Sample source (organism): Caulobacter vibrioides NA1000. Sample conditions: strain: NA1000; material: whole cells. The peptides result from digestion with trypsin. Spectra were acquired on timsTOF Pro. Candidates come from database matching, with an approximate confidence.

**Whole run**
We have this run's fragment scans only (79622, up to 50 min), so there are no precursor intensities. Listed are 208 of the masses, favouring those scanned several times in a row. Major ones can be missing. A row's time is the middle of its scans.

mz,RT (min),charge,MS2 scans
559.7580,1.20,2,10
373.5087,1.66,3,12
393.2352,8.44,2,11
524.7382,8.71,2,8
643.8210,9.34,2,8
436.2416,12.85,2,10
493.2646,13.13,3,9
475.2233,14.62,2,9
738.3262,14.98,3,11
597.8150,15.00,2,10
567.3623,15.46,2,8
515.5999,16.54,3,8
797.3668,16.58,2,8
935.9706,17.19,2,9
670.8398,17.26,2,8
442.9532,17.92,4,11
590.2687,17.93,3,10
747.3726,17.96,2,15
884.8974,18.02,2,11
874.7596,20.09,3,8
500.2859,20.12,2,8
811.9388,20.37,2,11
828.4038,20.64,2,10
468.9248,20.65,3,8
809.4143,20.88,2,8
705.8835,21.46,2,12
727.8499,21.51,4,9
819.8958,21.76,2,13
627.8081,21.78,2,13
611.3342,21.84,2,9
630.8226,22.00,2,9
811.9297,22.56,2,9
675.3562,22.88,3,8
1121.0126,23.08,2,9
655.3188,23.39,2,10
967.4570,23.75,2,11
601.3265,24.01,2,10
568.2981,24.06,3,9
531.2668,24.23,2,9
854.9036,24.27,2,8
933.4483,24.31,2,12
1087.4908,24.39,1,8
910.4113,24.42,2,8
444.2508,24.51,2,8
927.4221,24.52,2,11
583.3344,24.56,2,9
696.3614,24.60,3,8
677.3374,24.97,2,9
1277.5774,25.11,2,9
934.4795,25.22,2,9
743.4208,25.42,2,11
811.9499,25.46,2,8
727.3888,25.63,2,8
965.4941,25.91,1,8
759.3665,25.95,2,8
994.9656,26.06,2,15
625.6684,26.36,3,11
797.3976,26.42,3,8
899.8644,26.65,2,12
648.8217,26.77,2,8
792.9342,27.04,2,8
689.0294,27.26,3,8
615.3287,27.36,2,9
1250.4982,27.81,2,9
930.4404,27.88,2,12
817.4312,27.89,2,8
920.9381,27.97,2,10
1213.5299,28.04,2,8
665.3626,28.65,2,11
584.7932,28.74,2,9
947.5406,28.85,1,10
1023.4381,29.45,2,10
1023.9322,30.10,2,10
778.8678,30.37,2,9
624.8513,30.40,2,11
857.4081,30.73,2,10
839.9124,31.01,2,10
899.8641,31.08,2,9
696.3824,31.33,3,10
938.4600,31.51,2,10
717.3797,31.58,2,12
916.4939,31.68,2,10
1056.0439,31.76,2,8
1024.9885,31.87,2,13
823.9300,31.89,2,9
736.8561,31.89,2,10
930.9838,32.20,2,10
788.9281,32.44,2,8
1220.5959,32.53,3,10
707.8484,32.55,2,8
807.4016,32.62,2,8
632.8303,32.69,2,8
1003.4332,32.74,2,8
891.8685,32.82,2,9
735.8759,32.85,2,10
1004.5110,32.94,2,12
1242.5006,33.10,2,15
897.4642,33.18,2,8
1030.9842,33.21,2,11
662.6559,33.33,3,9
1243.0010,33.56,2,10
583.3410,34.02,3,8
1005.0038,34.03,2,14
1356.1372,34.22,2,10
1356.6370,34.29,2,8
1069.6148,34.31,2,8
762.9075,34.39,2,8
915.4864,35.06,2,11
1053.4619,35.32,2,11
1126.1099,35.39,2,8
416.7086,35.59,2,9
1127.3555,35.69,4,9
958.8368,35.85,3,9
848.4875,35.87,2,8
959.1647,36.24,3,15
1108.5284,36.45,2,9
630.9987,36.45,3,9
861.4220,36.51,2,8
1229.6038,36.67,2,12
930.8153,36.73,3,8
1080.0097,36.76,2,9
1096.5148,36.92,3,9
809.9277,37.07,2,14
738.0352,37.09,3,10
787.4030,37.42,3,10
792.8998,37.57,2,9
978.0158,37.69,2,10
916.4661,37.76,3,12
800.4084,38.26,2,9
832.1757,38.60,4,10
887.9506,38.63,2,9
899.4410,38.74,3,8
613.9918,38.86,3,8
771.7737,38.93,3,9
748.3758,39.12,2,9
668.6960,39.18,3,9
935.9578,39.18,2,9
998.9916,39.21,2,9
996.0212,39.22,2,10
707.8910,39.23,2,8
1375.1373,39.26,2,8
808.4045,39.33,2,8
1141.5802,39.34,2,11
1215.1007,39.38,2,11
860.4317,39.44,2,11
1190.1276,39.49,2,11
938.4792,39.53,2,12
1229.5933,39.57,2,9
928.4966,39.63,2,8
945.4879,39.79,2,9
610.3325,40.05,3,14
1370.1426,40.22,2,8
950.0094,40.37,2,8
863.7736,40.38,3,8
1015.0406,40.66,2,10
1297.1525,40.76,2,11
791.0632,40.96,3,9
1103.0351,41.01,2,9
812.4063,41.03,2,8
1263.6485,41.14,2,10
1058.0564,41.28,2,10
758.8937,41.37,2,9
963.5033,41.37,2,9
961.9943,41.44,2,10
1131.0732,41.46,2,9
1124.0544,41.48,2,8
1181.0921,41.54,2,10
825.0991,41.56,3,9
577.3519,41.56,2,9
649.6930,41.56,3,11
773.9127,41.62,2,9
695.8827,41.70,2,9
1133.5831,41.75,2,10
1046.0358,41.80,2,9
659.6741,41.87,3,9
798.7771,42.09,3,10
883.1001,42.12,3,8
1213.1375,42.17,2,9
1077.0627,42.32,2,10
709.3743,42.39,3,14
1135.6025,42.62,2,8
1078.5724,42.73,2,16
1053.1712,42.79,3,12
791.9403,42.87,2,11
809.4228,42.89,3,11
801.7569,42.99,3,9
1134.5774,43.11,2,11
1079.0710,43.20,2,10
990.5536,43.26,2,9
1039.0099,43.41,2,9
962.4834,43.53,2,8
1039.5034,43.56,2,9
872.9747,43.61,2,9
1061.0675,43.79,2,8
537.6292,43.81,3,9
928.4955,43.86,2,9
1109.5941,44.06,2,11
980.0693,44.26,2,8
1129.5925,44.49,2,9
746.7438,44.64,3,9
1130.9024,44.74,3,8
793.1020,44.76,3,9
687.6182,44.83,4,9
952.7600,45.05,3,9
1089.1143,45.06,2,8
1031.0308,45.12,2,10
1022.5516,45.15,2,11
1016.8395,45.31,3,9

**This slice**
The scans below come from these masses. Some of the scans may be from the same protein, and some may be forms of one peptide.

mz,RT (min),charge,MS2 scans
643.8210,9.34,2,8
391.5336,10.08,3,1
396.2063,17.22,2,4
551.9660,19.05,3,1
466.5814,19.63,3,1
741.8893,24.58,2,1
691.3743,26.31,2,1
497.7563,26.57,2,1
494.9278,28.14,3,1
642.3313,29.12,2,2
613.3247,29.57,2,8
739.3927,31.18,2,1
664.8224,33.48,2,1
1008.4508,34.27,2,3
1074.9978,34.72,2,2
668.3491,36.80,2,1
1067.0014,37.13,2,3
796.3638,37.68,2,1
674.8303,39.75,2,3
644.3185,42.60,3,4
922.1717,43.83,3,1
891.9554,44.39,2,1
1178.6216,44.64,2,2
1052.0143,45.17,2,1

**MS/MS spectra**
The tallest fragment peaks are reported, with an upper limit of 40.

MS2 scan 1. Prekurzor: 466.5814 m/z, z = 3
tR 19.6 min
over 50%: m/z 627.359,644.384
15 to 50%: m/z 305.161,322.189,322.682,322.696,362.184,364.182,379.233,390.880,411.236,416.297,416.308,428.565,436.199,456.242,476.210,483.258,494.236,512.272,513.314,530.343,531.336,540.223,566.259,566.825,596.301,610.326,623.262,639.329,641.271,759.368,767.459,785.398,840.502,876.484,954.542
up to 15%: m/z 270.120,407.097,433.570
Peak labels: 416.30 = y3 +LKR, 530.34 = y4 +N, 644.38 = y5 +N, 322.70 = y5 2+, 494.24 = b4, 641.27 = b5 +M[Oxidation], 513.31 = y4-NH3, 627.36 = y5-NH3, 840.50 = y7-CH4SO, 954.54 = y8-CH4SO, 362.18 = b3-H2O, 623.26 = b5-H2O
Best candidate: EHLNM[Oxidation]LNNLKR - 99%

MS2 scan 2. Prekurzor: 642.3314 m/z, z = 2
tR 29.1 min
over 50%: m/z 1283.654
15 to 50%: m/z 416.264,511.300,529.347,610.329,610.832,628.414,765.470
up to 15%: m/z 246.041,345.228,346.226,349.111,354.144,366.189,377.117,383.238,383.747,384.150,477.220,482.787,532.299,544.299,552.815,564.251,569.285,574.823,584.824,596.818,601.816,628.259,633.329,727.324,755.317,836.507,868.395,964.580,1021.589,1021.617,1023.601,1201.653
Peak labels: 345.23 = y3 +LGR, 416.26 = y4 +A, 529.35 = y5 +L, 628.41 = y6 +V, 765.47 = y7 +H, 383.24 = y7 2+, 836.51 = y8 +A, 964.58 = y10 +GA, 482.79 = y10 2+, 1021.59 = y11 +G, 511.30 = y11 2+, 584.82 = y12 2+ +M[Oxidation], 377.12 = b4, 755.32 = b8, 868.40 = b9 +L, 552.82 = y12-CH4SO 2+, 384.15 = b5-CH4SO, 727.32 = a8, 610.33 = prec-CH4SO 2+, 633.33 = prec-H2O 2+, 1283.65 = prec, 610.83 = prec-CH4SO 2+ isotope
Best candidate: DM[Oxidation]GGAAHVLALGR - 99%

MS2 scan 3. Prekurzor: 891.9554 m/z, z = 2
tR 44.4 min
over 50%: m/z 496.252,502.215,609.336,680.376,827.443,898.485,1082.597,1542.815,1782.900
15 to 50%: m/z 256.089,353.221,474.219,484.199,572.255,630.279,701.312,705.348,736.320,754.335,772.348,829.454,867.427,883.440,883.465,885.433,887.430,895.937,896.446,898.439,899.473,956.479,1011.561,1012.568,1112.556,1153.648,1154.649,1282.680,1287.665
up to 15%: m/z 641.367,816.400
Peak labels: 496.25 = y4, 609.34 = y5 +L, 680.38 = y6 +A, 827.44 = y7 +F, 898.49 = y8 +A, 1011.56 = y9 +L, 1082.60 = y10 +A, 1153.65 = y11 +A, 502.22 = b5, 630.28 = b6 +Q, 701.31 = b7 +A, 772.35 = b8 +A, 885.43 = b9 +L, 956.48 = b10 +A, 1287.67 = b13 +FAL, 484.20 = b5-H2O, 754.34 = b8-H2O, 867.43 = b9-H2O, 474.22 = a5, 883.44 = prec-NH3 2+, 1782.90 = prec, 1012.57 = y9 isotope, 1154.65 = y11 isotope
Best candidate: SLDGEQAALAFALGTYR - 99%

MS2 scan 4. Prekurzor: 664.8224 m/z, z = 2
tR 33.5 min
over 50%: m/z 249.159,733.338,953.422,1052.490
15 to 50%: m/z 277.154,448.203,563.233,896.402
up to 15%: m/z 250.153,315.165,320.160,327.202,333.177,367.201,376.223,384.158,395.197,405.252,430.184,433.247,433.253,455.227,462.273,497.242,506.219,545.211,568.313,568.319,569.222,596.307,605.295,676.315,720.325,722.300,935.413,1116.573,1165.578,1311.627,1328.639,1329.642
Peak labels: 333.18 = y3 +EGK, 448.20 = y4 +D, 563.23 = y5 +D, 676.32 = y6 +L, 733.34 = y7 +G, 896.40 = y8 +Y, 953.42 = y9 +G, 1052.49 = y10 +V, 1165.58 = y11 +L, 277.15 = b2 +YL, 376.22 = b3 +V, 433.25 = b4 +G, 596.31 = b5 +Y, 315.17 = y3-H2O, 935.41 = y9-H2O, 249.16 = a2, 405.25 = a4, 568.31 = a5, 1328.64 = prec, 320.16 = internal-VGY, 1329.64 = prec isotope
Best candidate: YLVGYGLDDEGK - 99%

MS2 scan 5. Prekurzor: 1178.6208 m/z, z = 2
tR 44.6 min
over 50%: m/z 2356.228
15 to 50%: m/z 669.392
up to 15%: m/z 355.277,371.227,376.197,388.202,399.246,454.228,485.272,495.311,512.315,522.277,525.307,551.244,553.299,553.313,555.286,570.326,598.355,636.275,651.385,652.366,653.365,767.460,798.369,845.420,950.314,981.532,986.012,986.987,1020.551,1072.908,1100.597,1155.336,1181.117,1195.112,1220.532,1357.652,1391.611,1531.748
Peak labels: 376.20 = y4, 986.01 = y21 2+, 570.33 = b6, 669.39 = b7 +V, 981.53 = b11, 553.30 = b6-NH3, 651.39 = b7-H2O, 652.37 = b7-NH3, 1020.55 = b12-H2O, 2356.23 = prec
Best candidate: TGQVLAVPGASGAVEQVLM[Oxidation]GVGSGR - 60%

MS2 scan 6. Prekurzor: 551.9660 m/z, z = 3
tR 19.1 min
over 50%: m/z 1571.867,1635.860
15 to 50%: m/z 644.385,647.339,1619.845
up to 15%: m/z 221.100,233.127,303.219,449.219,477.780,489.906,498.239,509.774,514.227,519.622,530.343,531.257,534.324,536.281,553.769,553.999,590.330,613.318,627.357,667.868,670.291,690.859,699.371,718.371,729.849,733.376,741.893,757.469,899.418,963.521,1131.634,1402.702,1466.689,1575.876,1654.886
Peak labels: 530.34 = y4, 644.39 = y5 +N, 757.47 = y6 +L, 509.77 = y8 2+ +NM[Oxidation], 1131.63 = y9 +L, 699.37 = y11 2+ +EH, 449.22 = b7 2+, 627.36 = y5-NH3, 477.78 = y8-CH4SO 2+, 690.86 = y11-NH3 2+
Best candidate: QKEHLNM[Oxidation]LNNLKR - 99%

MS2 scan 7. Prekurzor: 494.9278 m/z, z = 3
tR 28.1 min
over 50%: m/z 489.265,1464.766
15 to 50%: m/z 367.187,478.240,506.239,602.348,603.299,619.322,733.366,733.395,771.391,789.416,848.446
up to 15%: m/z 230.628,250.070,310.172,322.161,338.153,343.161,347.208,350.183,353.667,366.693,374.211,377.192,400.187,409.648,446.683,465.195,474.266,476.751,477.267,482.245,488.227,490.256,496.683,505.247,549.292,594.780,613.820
Peak labels: 489.27 = y4, 602.35 = y5 +L, 733.40 = y6 +M, 549.29 = y9 2+ +HLN, 613.82 = y10 2+ +E, 505.25 = b4-H2O, 506.24 = b4-NH3, 619.32 = b5-NH3, 733.37 = b6-NH3, 366.69 = b6-H2O 2+, 367.19 = b6-NH3 2+, 603.30 = b10-H2O 2+, 343.16 = internal-LN[Deamidated]N
Best candidate: QKEHLNMLN[Deamidated]NLK - 55%; QKEHLNMLNN[Deamidated]LK - 35%

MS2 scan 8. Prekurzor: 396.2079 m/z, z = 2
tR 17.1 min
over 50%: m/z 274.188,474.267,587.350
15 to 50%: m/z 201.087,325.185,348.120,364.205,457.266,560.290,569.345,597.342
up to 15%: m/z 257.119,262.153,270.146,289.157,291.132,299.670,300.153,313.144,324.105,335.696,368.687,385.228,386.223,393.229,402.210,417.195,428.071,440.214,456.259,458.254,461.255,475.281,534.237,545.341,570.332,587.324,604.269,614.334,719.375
Peak labels: 274.19 = y2 +VR, 474.27 = y4 +AE, 587.35 = y5 +I, 456.26 = y4-H2O, 569.35 = y5-H2O, 570.33 = y5-NH3, 325.19 = b4-CH4SO
Best candidate: GM[Oxidation]IAEVR - 90%

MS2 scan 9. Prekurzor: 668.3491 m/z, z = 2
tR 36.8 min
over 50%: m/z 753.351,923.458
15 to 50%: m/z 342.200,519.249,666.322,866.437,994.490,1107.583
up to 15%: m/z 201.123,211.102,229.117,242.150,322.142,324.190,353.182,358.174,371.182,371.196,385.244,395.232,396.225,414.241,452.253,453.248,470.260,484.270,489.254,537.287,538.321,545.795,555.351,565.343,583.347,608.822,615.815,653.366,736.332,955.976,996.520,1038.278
Peak labels: 519.25 = y4, 666.32 = y5 +F, 753.35 = y6 +S, 866.44 = y7 +L, 923.46 = y8 +G, 994.49 = y9 +A, 1107.58 = y10 +L, 229.12 = b2 +EV, 342.20 = b3 +L, 470.26 = b5 +AG, 583.35 = b6 +L, 736.33 = y6-NH3, 324.19 = b3-H2O, 395.23 = b4-H2O, 452.25 = b5-H2O, 565.34 = b6-H2O, 201.12 = a2, 555.35 = a6, 242.15 = internal-LAG, 322.14 = internal-SFS
Best candidate: EVLAGLSFSQER - 99%

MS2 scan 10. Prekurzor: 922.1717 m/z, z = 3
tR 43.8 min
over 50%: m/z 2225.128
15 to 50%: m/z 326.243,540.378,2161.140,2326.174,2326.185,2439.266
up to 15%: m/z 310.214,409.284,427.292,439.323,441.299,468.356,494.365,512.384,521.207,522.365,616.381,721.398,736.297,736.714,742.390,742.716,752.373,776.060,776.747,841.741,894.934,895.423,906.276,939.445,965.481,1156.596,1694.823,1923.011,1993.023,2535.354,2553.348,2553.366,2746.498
Peak labels: 616.38 = y5, 965.48 = y18 2+, 2225.13 = y21 +PVV, 2326.19 = y22 +T, 2439.27 = y23 +L, 326.24 = b3 +LVI, 439.32 = b4 +L, 540.38 = b5 +T, 2161.14 = y21-CH4SO, 2535.35 = y24-NH3, 522.37 = b5-H2O, 512.38 = a5, 427.29 = internal-VILT
Best candidate: LVILTPVVENAIAGDAM[Oxidation]RPGDVLQTR - 60%

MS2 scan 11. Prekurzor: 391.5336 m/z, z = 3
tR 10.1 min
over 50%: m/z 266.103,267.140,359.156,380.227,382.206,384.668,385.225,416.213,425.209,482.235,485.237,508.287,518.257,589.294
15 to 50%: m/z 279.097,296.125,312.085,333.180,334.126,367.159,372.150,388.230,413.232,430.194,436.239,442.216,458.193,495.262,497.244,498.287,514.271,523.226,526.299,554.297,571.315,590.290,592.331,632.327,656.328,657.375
Peak labels: 333.18 = y3 +DAK, 518.26 = y5 +AN, 589.29 = y6 +A, 416.21 = b4, 430.19 = y4-NH3, 495.26 = b5-H2O, 372.15 = internal-AAND
Best candidate: TKGEPAAANDAK - 90%

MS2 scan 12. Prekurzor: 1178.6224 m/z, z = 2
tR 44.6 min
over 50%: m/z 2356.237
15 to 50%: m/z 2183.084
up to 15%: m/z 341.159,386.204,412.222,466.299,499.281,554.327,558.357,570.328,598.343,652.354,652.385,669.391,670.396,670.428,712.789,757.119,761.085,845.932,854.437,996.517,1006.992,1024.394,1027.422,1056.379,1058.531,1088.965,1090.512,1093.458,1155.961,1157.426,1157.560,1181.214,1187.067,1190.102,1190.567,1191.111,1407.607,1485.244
Peak labels: 386.20 = b4, 499.28 = b5 +L, 570.33 = b6 +A, 669.39 = b7 +V, 652.35 = b7-NH3, 2356.24 = prec
Best candidate: TGQVLAVPGASGAVEQVLM[Oxidation]GVGSGR - 60%

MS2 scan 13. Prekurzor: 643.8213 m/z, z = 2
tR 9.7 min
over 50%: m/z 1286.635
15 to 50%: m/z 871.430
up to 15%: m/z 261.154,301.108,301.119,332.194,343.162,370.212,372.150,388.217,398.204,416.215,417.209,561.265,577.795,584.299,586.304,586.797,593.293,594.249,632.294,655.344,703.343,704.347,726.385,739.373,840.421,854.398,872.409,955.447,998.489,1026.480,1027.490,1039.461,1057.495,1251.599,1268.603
Compared with scan 11, the neutral mass is about 114.05 Da heavier. Shared peaks include scan 11's b4. Shifted by that mass: that scan's y5 to 632.29 (y6 here), y6 to 703.34 (y7 here).
Peak labels: 261.15 = y2 +KN, 332.19 = y3 +A, 561.27 = y5 +ND, 632.29 = y6 +A, 703.34 = y7 +A, 871.43 = y9 +PA, 1057.50 = y11 +GE, 593.29 = y12 2+ +K, 416.22 = b4, 584.30 = b6 +PA, 655.34 = b7 +A, 726.39 = b8 +A, 840.42 = b9 +N, 955.45 = b10 +D, 1026.48 = b11 +A, 577.80 = b12 2+ +K, 343.16 = y7-H2O 2+, 854.40 = y9-NH3, 1039.46 = y11-H2O, 398.20 = b4-H2O, 388.22 = a4, 998.49 = a11, 1286.64 = prec, 372.15 = internal-AAND
Best candidate: TKGEPAAANDAKN - 99%

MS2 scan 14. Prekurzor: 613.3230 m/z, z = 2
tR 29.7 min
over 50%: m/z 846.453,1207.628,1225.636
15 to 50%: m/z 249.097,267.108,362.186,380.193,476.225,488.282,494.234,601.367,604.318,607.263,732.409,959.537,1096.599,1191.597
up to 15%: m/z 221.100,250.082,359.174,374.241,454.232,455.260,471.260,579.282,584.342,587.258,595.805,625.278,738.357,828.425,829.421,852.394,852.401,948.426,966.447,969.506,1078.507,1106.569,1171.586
Peak labels: 374.24 = y3 +NLK, 488.28 = y4 +N, 601.37 = y5 +L, 732.41 = y6 +M, 846.45 = y7 +N, 959.54 = y8 +L, 1096.60 = y9 +H, 267.11 = b2 +EH, 380.19 = b3 +L, 494.23 = b4 +N, 625.28 = b5 +M, 738.36 = b6 +L, 852.40 = b7 +N, 966.45 = b8 +N, 471.26 = y4-NH3, 584.34 = y5-NH3, 829.42 = y7-NH3, 249.10 = b2-H2O, 362.19 = b3-H2O, 476.23 = b4-H2O, 607.26 = b5-H2O, 948.43 = b8-H2O, 604.32 = prec-H2O 2+, 1225.64 = prec, 359.17 = internal-LNM, 455.26 = internal-LNNL
Best candidate: EHLNMLNNLK - 99%

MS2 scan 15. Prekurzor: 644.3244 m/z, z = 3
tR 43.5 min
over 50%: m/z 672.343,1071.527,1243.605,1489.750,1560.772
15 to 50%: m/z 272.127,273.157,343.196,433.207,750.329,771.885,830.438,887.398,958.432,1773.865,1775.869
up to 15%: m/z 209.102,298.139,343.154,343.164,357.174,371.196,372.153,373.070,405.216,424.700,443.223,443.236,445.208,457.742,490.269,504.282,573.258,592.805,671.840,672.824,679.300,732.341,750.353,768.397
Peak labels: 679.30 = y5, 750.33 = y6 +A, 887.40 = y7 +H, 958.43 = y8 +A, 1071.53 = y9 +L, 1243.61 = y11 +TA, 671.84 = y12 2+ +V, 1489.75 = y13 +F, 1560.77 = y14 +A, 830.44 = y15 2+ +V, 272.13 = b3 +GVD, 371.20 = b4 +V, 771.89 = y14-H2O 2+, 343.20 = a4, 209.10 = internal-AH, 433.21 = internal-DVAF
Best candidate: GVDVAFVTALAHAC[Carbamidomethyl]ALC[Carbamidomethyl]R - 99%

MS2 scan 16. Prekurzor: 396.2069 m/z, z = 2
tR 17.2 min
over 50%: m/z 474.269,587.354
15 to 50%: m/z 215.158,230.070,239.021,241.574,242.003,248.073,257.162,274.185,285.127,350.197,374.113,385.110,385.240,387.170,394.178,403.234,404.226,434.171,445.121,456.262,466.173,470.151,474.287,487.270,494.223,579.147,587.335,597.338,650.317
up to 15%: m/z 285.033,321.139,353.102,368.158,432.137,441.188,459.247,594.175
The same precursor as scan 8 and at about the same time. Recurring here: scan 8's y2, y4 and y5.
Peak labels: 274.19 = y2 +VR, 403.23 = y3 +E, 474.27 = y4 +A, 587.35 = y5 +I, 257.16 = y2-NH3, 456.26 = y4-H2O
Best candidate: GM[Oxidation]IAEVR - 99%

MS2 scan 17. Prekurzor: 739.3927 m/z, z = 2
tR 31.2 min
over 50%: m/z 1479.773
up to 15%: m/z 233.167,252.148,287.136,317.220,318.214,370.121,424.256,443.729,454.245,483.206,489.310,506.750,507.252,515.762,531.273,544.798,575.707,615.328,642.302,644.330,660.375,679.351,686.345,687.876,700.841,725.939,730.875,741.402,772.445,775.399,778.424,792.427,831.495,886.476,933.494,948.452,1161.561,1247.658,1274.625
Peak labels: 317.22 = y3 +IGK, 679.35 = y7, 792.43 = y8 +L, 686.35 = b6, 886.48 = b8 +LS, 443.73 = b8 2+, 515.76 = b10 2+ +SG, 1161.56 = b11 +M, 1274.63 = b12 +I, 775.40 = y8-NH3, 506.75 = b10-H2O 2+, 507.25 = b10-NH3 2+, 730.88 = prec-NH3 2+
Best candidate: RN[Deamidated]DTVVLSSGMIGK - 55%

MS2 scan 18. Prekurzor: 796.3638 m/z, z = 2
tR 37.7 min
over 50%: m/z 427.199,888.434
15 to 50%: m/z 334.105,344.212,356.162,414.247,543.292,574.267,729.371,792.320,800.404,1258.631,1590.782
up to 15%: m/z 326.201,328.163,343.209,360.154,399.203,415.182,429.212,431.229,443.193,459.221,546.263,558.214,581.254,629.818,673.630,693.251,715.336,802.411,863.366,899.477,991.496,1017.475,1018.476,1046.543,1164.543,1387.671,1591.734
Peak labels: 343.21 = y3 +PAR, 414.25 = y4 +A, 543.29 = y5 +E, 729.37 = y6 +W, 800.40 = y7 +A, 899.48 = y8 +V, 1046.54 = y9 +F, 1258.63 = y11 +PD, 629.82 = y11 2+, 1387.67 = y12 +E, 334.11 = b3 +GM[Oxidation]E, 693.25 = b6 +PDF, 792.32 = b7 +V, 863.37 = b8 +A, 1591.73 = prec, 360.15 = internal-PDF
Best candidate: GM[Oxidation]EPDFVAWEAPAR - 99%

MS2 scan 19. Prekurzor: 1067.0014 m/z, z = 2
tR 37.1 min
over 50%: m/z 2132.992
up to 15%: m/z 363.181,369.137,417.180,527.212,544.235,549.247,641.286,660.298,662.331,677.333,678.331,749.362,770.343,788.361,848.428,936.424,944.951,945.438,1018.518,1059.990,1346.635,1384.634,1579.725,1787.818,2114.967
Peak labels: 363.18 = y3 +GMR, 549.25 = y5 +DA, 662.33 = y6 +I, 749.36 = y7 +S, 848.43 = y8 +V, 1018.52 = y10 +GI, 1787.82 = y17, 944.95 = y18 2+ +T, 660.30 = b6, 788.36 = b7 +Q, 1384.63 = b13, 936.42 = y18-NH3 2+, 770.34 = b7-H2O, 2132.99 = prec
Best candidate: MITGQEQPDDGIVSIDAGMR - 99%

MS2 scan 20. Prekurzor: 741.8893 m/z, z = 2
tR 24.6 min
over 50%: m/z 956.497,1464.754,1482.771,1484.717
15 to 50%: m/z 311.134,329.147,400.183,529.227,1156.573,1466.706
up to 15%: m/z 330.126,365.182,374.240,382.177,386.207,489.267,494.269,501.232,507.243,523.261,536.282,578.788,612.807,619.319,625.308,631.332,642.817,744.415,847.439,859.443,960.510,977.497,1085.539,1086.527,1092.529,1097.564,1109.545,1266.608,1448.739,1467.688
Peak labels: 374.24 = y3 +NLK, 489.27 = y4 +N[Deamidated], 847.44 = y7 +NML, 960.51 = y8 +L, 1097.56 = y9 +H, 386.21 = b3 +QKE, 523.26 = b4 +H, 1109.55 = b9, 619.32 = b5-NH3, 977.50 = b8-NH3, 1092.53 = b9-NH3, 1482.77 = prec
Best candidate: QKEHLNMLN[Deamidated]NLK - 80%

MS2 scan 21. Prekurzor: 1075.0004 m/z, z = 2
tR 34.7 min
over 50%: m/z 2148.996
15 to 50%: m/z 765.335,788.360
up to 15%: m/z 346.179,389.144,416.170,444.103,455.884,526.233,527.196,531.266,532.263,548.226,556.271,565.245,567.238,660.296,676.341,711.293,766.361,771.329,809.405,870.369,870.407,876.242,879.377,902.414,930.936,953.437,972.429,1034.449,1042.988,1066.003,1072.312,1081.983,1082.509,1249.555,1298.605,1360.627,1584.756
Relative to scan 19, the neutral mass is about 16.00 Da heavier. The peaks in common include that scan's b6 and b7. Moved by the same mass: scan 19's y5 to 565.25.
Peak labels: 565.25 = y5, 902.41 = y17 2+, 346.18 = b3 +MIT, 531.27 = b5 +GQ, 660.30 = b6 +E, 788.36 = b7 +Q, 1584.76 = b15, 870.41 = y17-CH4SO 2+, 771.33 = b7-NH3, 1066.00 = prec-H2O 2+, 2149.00 = prec
Best candidate: MITGQEQPDDGIVSIDAGM[Oxidation]R - 90%

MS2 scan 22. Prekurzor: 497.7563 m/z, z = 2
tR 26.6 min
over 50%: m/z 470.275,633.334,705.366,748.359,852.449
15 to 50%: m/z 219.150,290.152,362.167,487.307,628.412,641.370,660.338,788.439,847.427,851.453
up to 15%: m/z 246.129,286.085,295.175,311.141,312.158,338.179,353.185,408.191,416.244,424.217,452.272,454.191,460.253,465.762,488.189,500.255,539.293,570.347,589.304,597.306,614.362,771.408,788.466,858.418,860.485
Peak labels: 487.31 = y4, 705.37 = y6 +AM[Oxidation], 353.19 = y6 2+, 852.45 = y7 +F, 290.15 = b3 +AAF, 470.28 = y4-NH3, 465.76 = prec-CH4SO 2+
Best candidate: AAFAM[Oxidation]LQAR - 75%

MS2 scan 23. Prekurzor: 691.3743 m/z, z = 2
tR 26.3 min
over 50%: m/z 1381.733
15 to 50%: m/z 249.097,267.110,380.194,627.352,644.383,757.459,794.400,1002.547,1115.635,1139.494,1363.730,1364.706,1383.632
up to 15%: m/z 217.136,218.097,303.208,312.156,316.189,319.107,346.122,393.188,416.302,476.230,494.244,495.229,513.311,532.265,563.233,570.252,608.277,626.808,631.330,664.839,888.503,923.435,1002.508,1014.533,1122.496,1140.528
Against scan 1, this peptide measures about 15.99 Da lighter. Shared peaks include scan 1's b4, y3 and y5.
Peak labels: 303.21 = y2 +KR, 416.30 = y3 +L, 644.38 = y5 +NN, 757.46 = y6 +L, 888.50 = y7 +M, 1002.55 = y8 +N, 1115.64 = y9 +L, 267.11 = b2 +EH, 380.19 = b3 +L, 494.24 = b4 +N, 513.31 = y4-NH3, 627.35 = y5-NH3, 249.10 = b2-H2O, 476.23 = b4-H2O, 1381.73 = prec
Best candidate: EHLNMLNNLKR - 99%

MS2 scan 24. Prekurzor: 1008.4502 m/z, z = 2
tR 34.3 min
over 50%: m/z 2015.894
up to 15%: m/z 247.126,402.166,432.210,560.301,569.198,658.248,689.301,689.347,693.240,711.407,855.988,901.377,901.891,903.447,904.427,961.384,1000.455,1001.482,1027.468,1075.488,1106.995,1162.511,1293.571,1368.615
Peak labels: 432.21 = y3 +PC[Carbamidomethyl]R, 560.30 = y4 +K, 689.35 = y5 +E, 903.45 = y7 +DV, 1075.49 = y9 +GD, 1162.51 = y10 +S, 901.38 = y16 2+, 1000.46 = y8-H2O, 689.30 = b7-H2O
Best candidate: TLAGC[Carbamidomethyl]FGFSGDDVEKPC[Carbamidomethyl]R - 90%

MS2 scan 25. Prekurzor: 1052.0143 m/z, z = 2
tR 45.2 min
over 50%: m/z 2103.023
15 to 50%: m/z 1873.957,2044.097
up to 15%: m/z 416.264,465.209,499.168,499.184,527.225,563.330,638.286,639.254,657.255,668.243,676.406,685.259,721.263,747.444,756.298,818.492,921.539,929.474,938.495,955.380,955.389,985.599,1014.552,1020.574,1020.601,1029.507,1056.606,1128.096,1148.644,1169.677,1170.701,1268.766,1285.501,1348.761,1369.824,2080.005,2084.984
Peak labels: 416.26 = y3 +LQR, 563.33 = y4 +F, 676.41 = y5 +L, 747.44 = y6 +A, 818.49 = y7 +A, 1020.57 = y9 +TT, 1148.64 = y11 +GA, 1873.96 = y18, 499.18 = b5, 685.26 = b6 +W, 756.30 = b7 +A, 955.39 = b9 +QA, 668.24 = b6-NH3, 2103.02 = prec, 527.23 = internal-PDGWA
Best candidate: NDPDGWAQAGATTAALFLQR - 99%

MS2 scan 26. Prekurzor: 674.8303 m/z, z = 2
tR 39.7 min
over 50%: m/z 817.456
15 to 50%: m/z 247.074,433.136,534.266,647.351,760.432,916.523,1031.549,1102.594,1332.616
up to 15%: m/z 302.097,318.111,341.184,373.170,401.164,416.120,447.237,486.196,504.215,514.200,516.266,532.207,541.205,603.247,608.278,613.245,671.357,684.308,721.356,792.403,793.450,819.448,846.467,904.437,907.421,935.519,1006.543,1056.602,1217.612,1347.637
Peak labels: 447.24 = y4, 534.27 = y5 +S, 647.35 = y6 +L, 760.43 = y7 +L, 817.46 = y8 +G, 916.52 = y9 +V, 1031.55 = y10 +D, 1102.59 = y11 +A, 1217.61 = y12 +D, 247.07 = b2 +MD, 318.11 = b3 +A, 433.14 = b4 +D, 532.21 = b5 +V, 514.20 = b5-H2O, 504.22 = a5, 302.10 = internal-DAD, 401.16 = internal-DADV
Best candidate: MDADVGLLSGGWK - 99%

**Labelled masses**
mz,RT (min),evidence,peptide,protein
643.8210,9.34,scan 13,TKGEPAAANDAKN,Sec translocon accessory complex subunit YajC (A0A0H3CB17)
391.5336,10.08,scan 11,TKGEPAAANDAK,Sec translocon accessory complex subunit YajC (A0A0H3CB17)
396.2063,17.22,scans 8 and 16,GM[Oxidation]IAEVR,Sec translocon accessory complex subunit YajC (A0A0H3CB17)
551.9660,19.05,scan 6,QKEHLNM[Oxidation]LNNLKR,Sec translocon accessory complex subunit YajC (A0A0H3CB17)
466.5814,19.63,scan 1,EHLNM[Oxidation]LNNLKR,Sec translocon accessory complex subunit YajC (A0A0H3CB17)
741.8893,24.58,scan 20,QKEHLNMLN[Deamidated]NLK (uncertain),"Sec translocon accessory complex subunit YajC (A0A0H3CB17), if the peptide is right"
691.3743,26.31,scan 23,EHLNMLNNLKR,Sec translocon accessory complex subunit YajC (A0A0H3CB17)
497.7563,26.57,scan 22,AAFAM[Oxidation]LQAR (uncertain),"Leucyl aminopeptidase (A0A0H3CDR6), if the peptide is right"
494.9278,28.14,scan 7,QKEHLNMLN[Deamidated]NLK (site uncertain),Sec translocon accessory complex subunit YajC (A0A0H3CB17)
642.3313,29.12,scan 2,DM[Oxidation]GGAAHVLALGR,Leucyl aminopeptidase (A0A0H3CDR6)
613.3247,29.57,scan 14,EHLNMLNNLK,Sec translocon accessory complex subunit YajC (A0A0H3CB17)
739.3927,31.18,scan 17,RN[Deamidated]DTVVLSSGMIGK (uncertain),"Sec translocon accessory complex subunit YajC (A0A0H3CB17), if the peptide is right"
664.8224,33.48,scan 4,YLVGYGLDDEGK,Hypoxanthine-guanine phosphoribosyltransferase (A0A0H3CA25)
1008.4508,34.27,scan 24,TLAGC[Carbamidomethyl]FGFSGDDVEKPC[Carbamidomethyl]R,Probable ATP-binding protein YbiT (A0A0H3C5C8)
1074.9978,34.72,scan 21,MITGQEQPDDGIVSIDAGM[Oxidation]R,Probable ATP-binding protein YbiT (A0A0H3C5C8)
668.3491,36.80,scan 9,EVLAGLSFSQER,Probable ATP-binding protein YbiT (A0A0H3C5C8)
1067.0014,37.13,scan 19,MITGQEQPDDGIVSIDAGMR,Probable ATP-binding protein YbiT (A0A0H3C5C8)
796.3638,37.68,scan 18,GM[Oxidation]EPDFVAWEAPAR,Hypoxanthine-guanine phosphoribosyltransferase (A0A0H3CA25)
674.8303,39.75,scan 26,MDADVGLLSGGWK,Probable ATP-binding protein YbiT (A0A0H3C5C8)
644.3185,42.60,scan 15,GVDVAFVTALAHAC[Carbamidomethyl]ALC[Carbamidomethyl]R,Leucyl aminopeptidase (A0A0H3CDR6)
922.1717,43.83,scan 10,LVILTPVVENAIAGDAM[Oxidation]RPGDVLQTR (uncertain),"Leucyl aminopeptidase (A0A0H3CDR6), if the peptide is right"
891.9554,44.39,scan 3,SLDGEQAALAFALGTYR,Leucyl aminopeptidase (A0A0H3CDR6)
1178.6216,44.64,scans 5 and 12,TGQVLAVPGASGAVEQVLM[Oxidation]GVGSGR (uncertain),"Leucyl aminopeptidase (A0A0H3CDR6), if the peptide is right"
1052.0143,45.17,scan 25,NDPDGWAQAGATTAALFLQR,Leucyl aminopeptidase (A0A0H3CDR6)

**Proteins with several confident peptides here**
- Scans 1, 6, 7, 8, 11, 13, 14, 16 and 23: 7 peptides of Sec translocon accessory complex subunit YajC (CCNA_02071, A0A0H3CB17). These scans cover residues 35-47 and 84-103 of its 103 residues. Scans 17 and 20 may belong here too.
- Scans 2, 3, 15 and 25: 4 peptides of Leucyl aminopeptidase (CCNA_03032, A0A0H3CDR6). These scans cover residues 101-117, 136-153, 255-267 and 401-420 of its 466 residues. Scans 5, 10, 12 and 22 may belong here too.
- Scans 4 and 18: 2 peptides of Hypoxanthine-guanine phosphoribosyltransferase (CCNA_02297, A0A0H3CA25). These scans cover residues 157-182 of its 193 residues.
- Scans 9, 19, 21, 24 and 26: 4 peptides of Probable ATP-binding protein YbiT (CCNA_01050, A0A0H3C5C8). These scans cover residues 46-65, 143-167 and 424-441 of its 542 residues.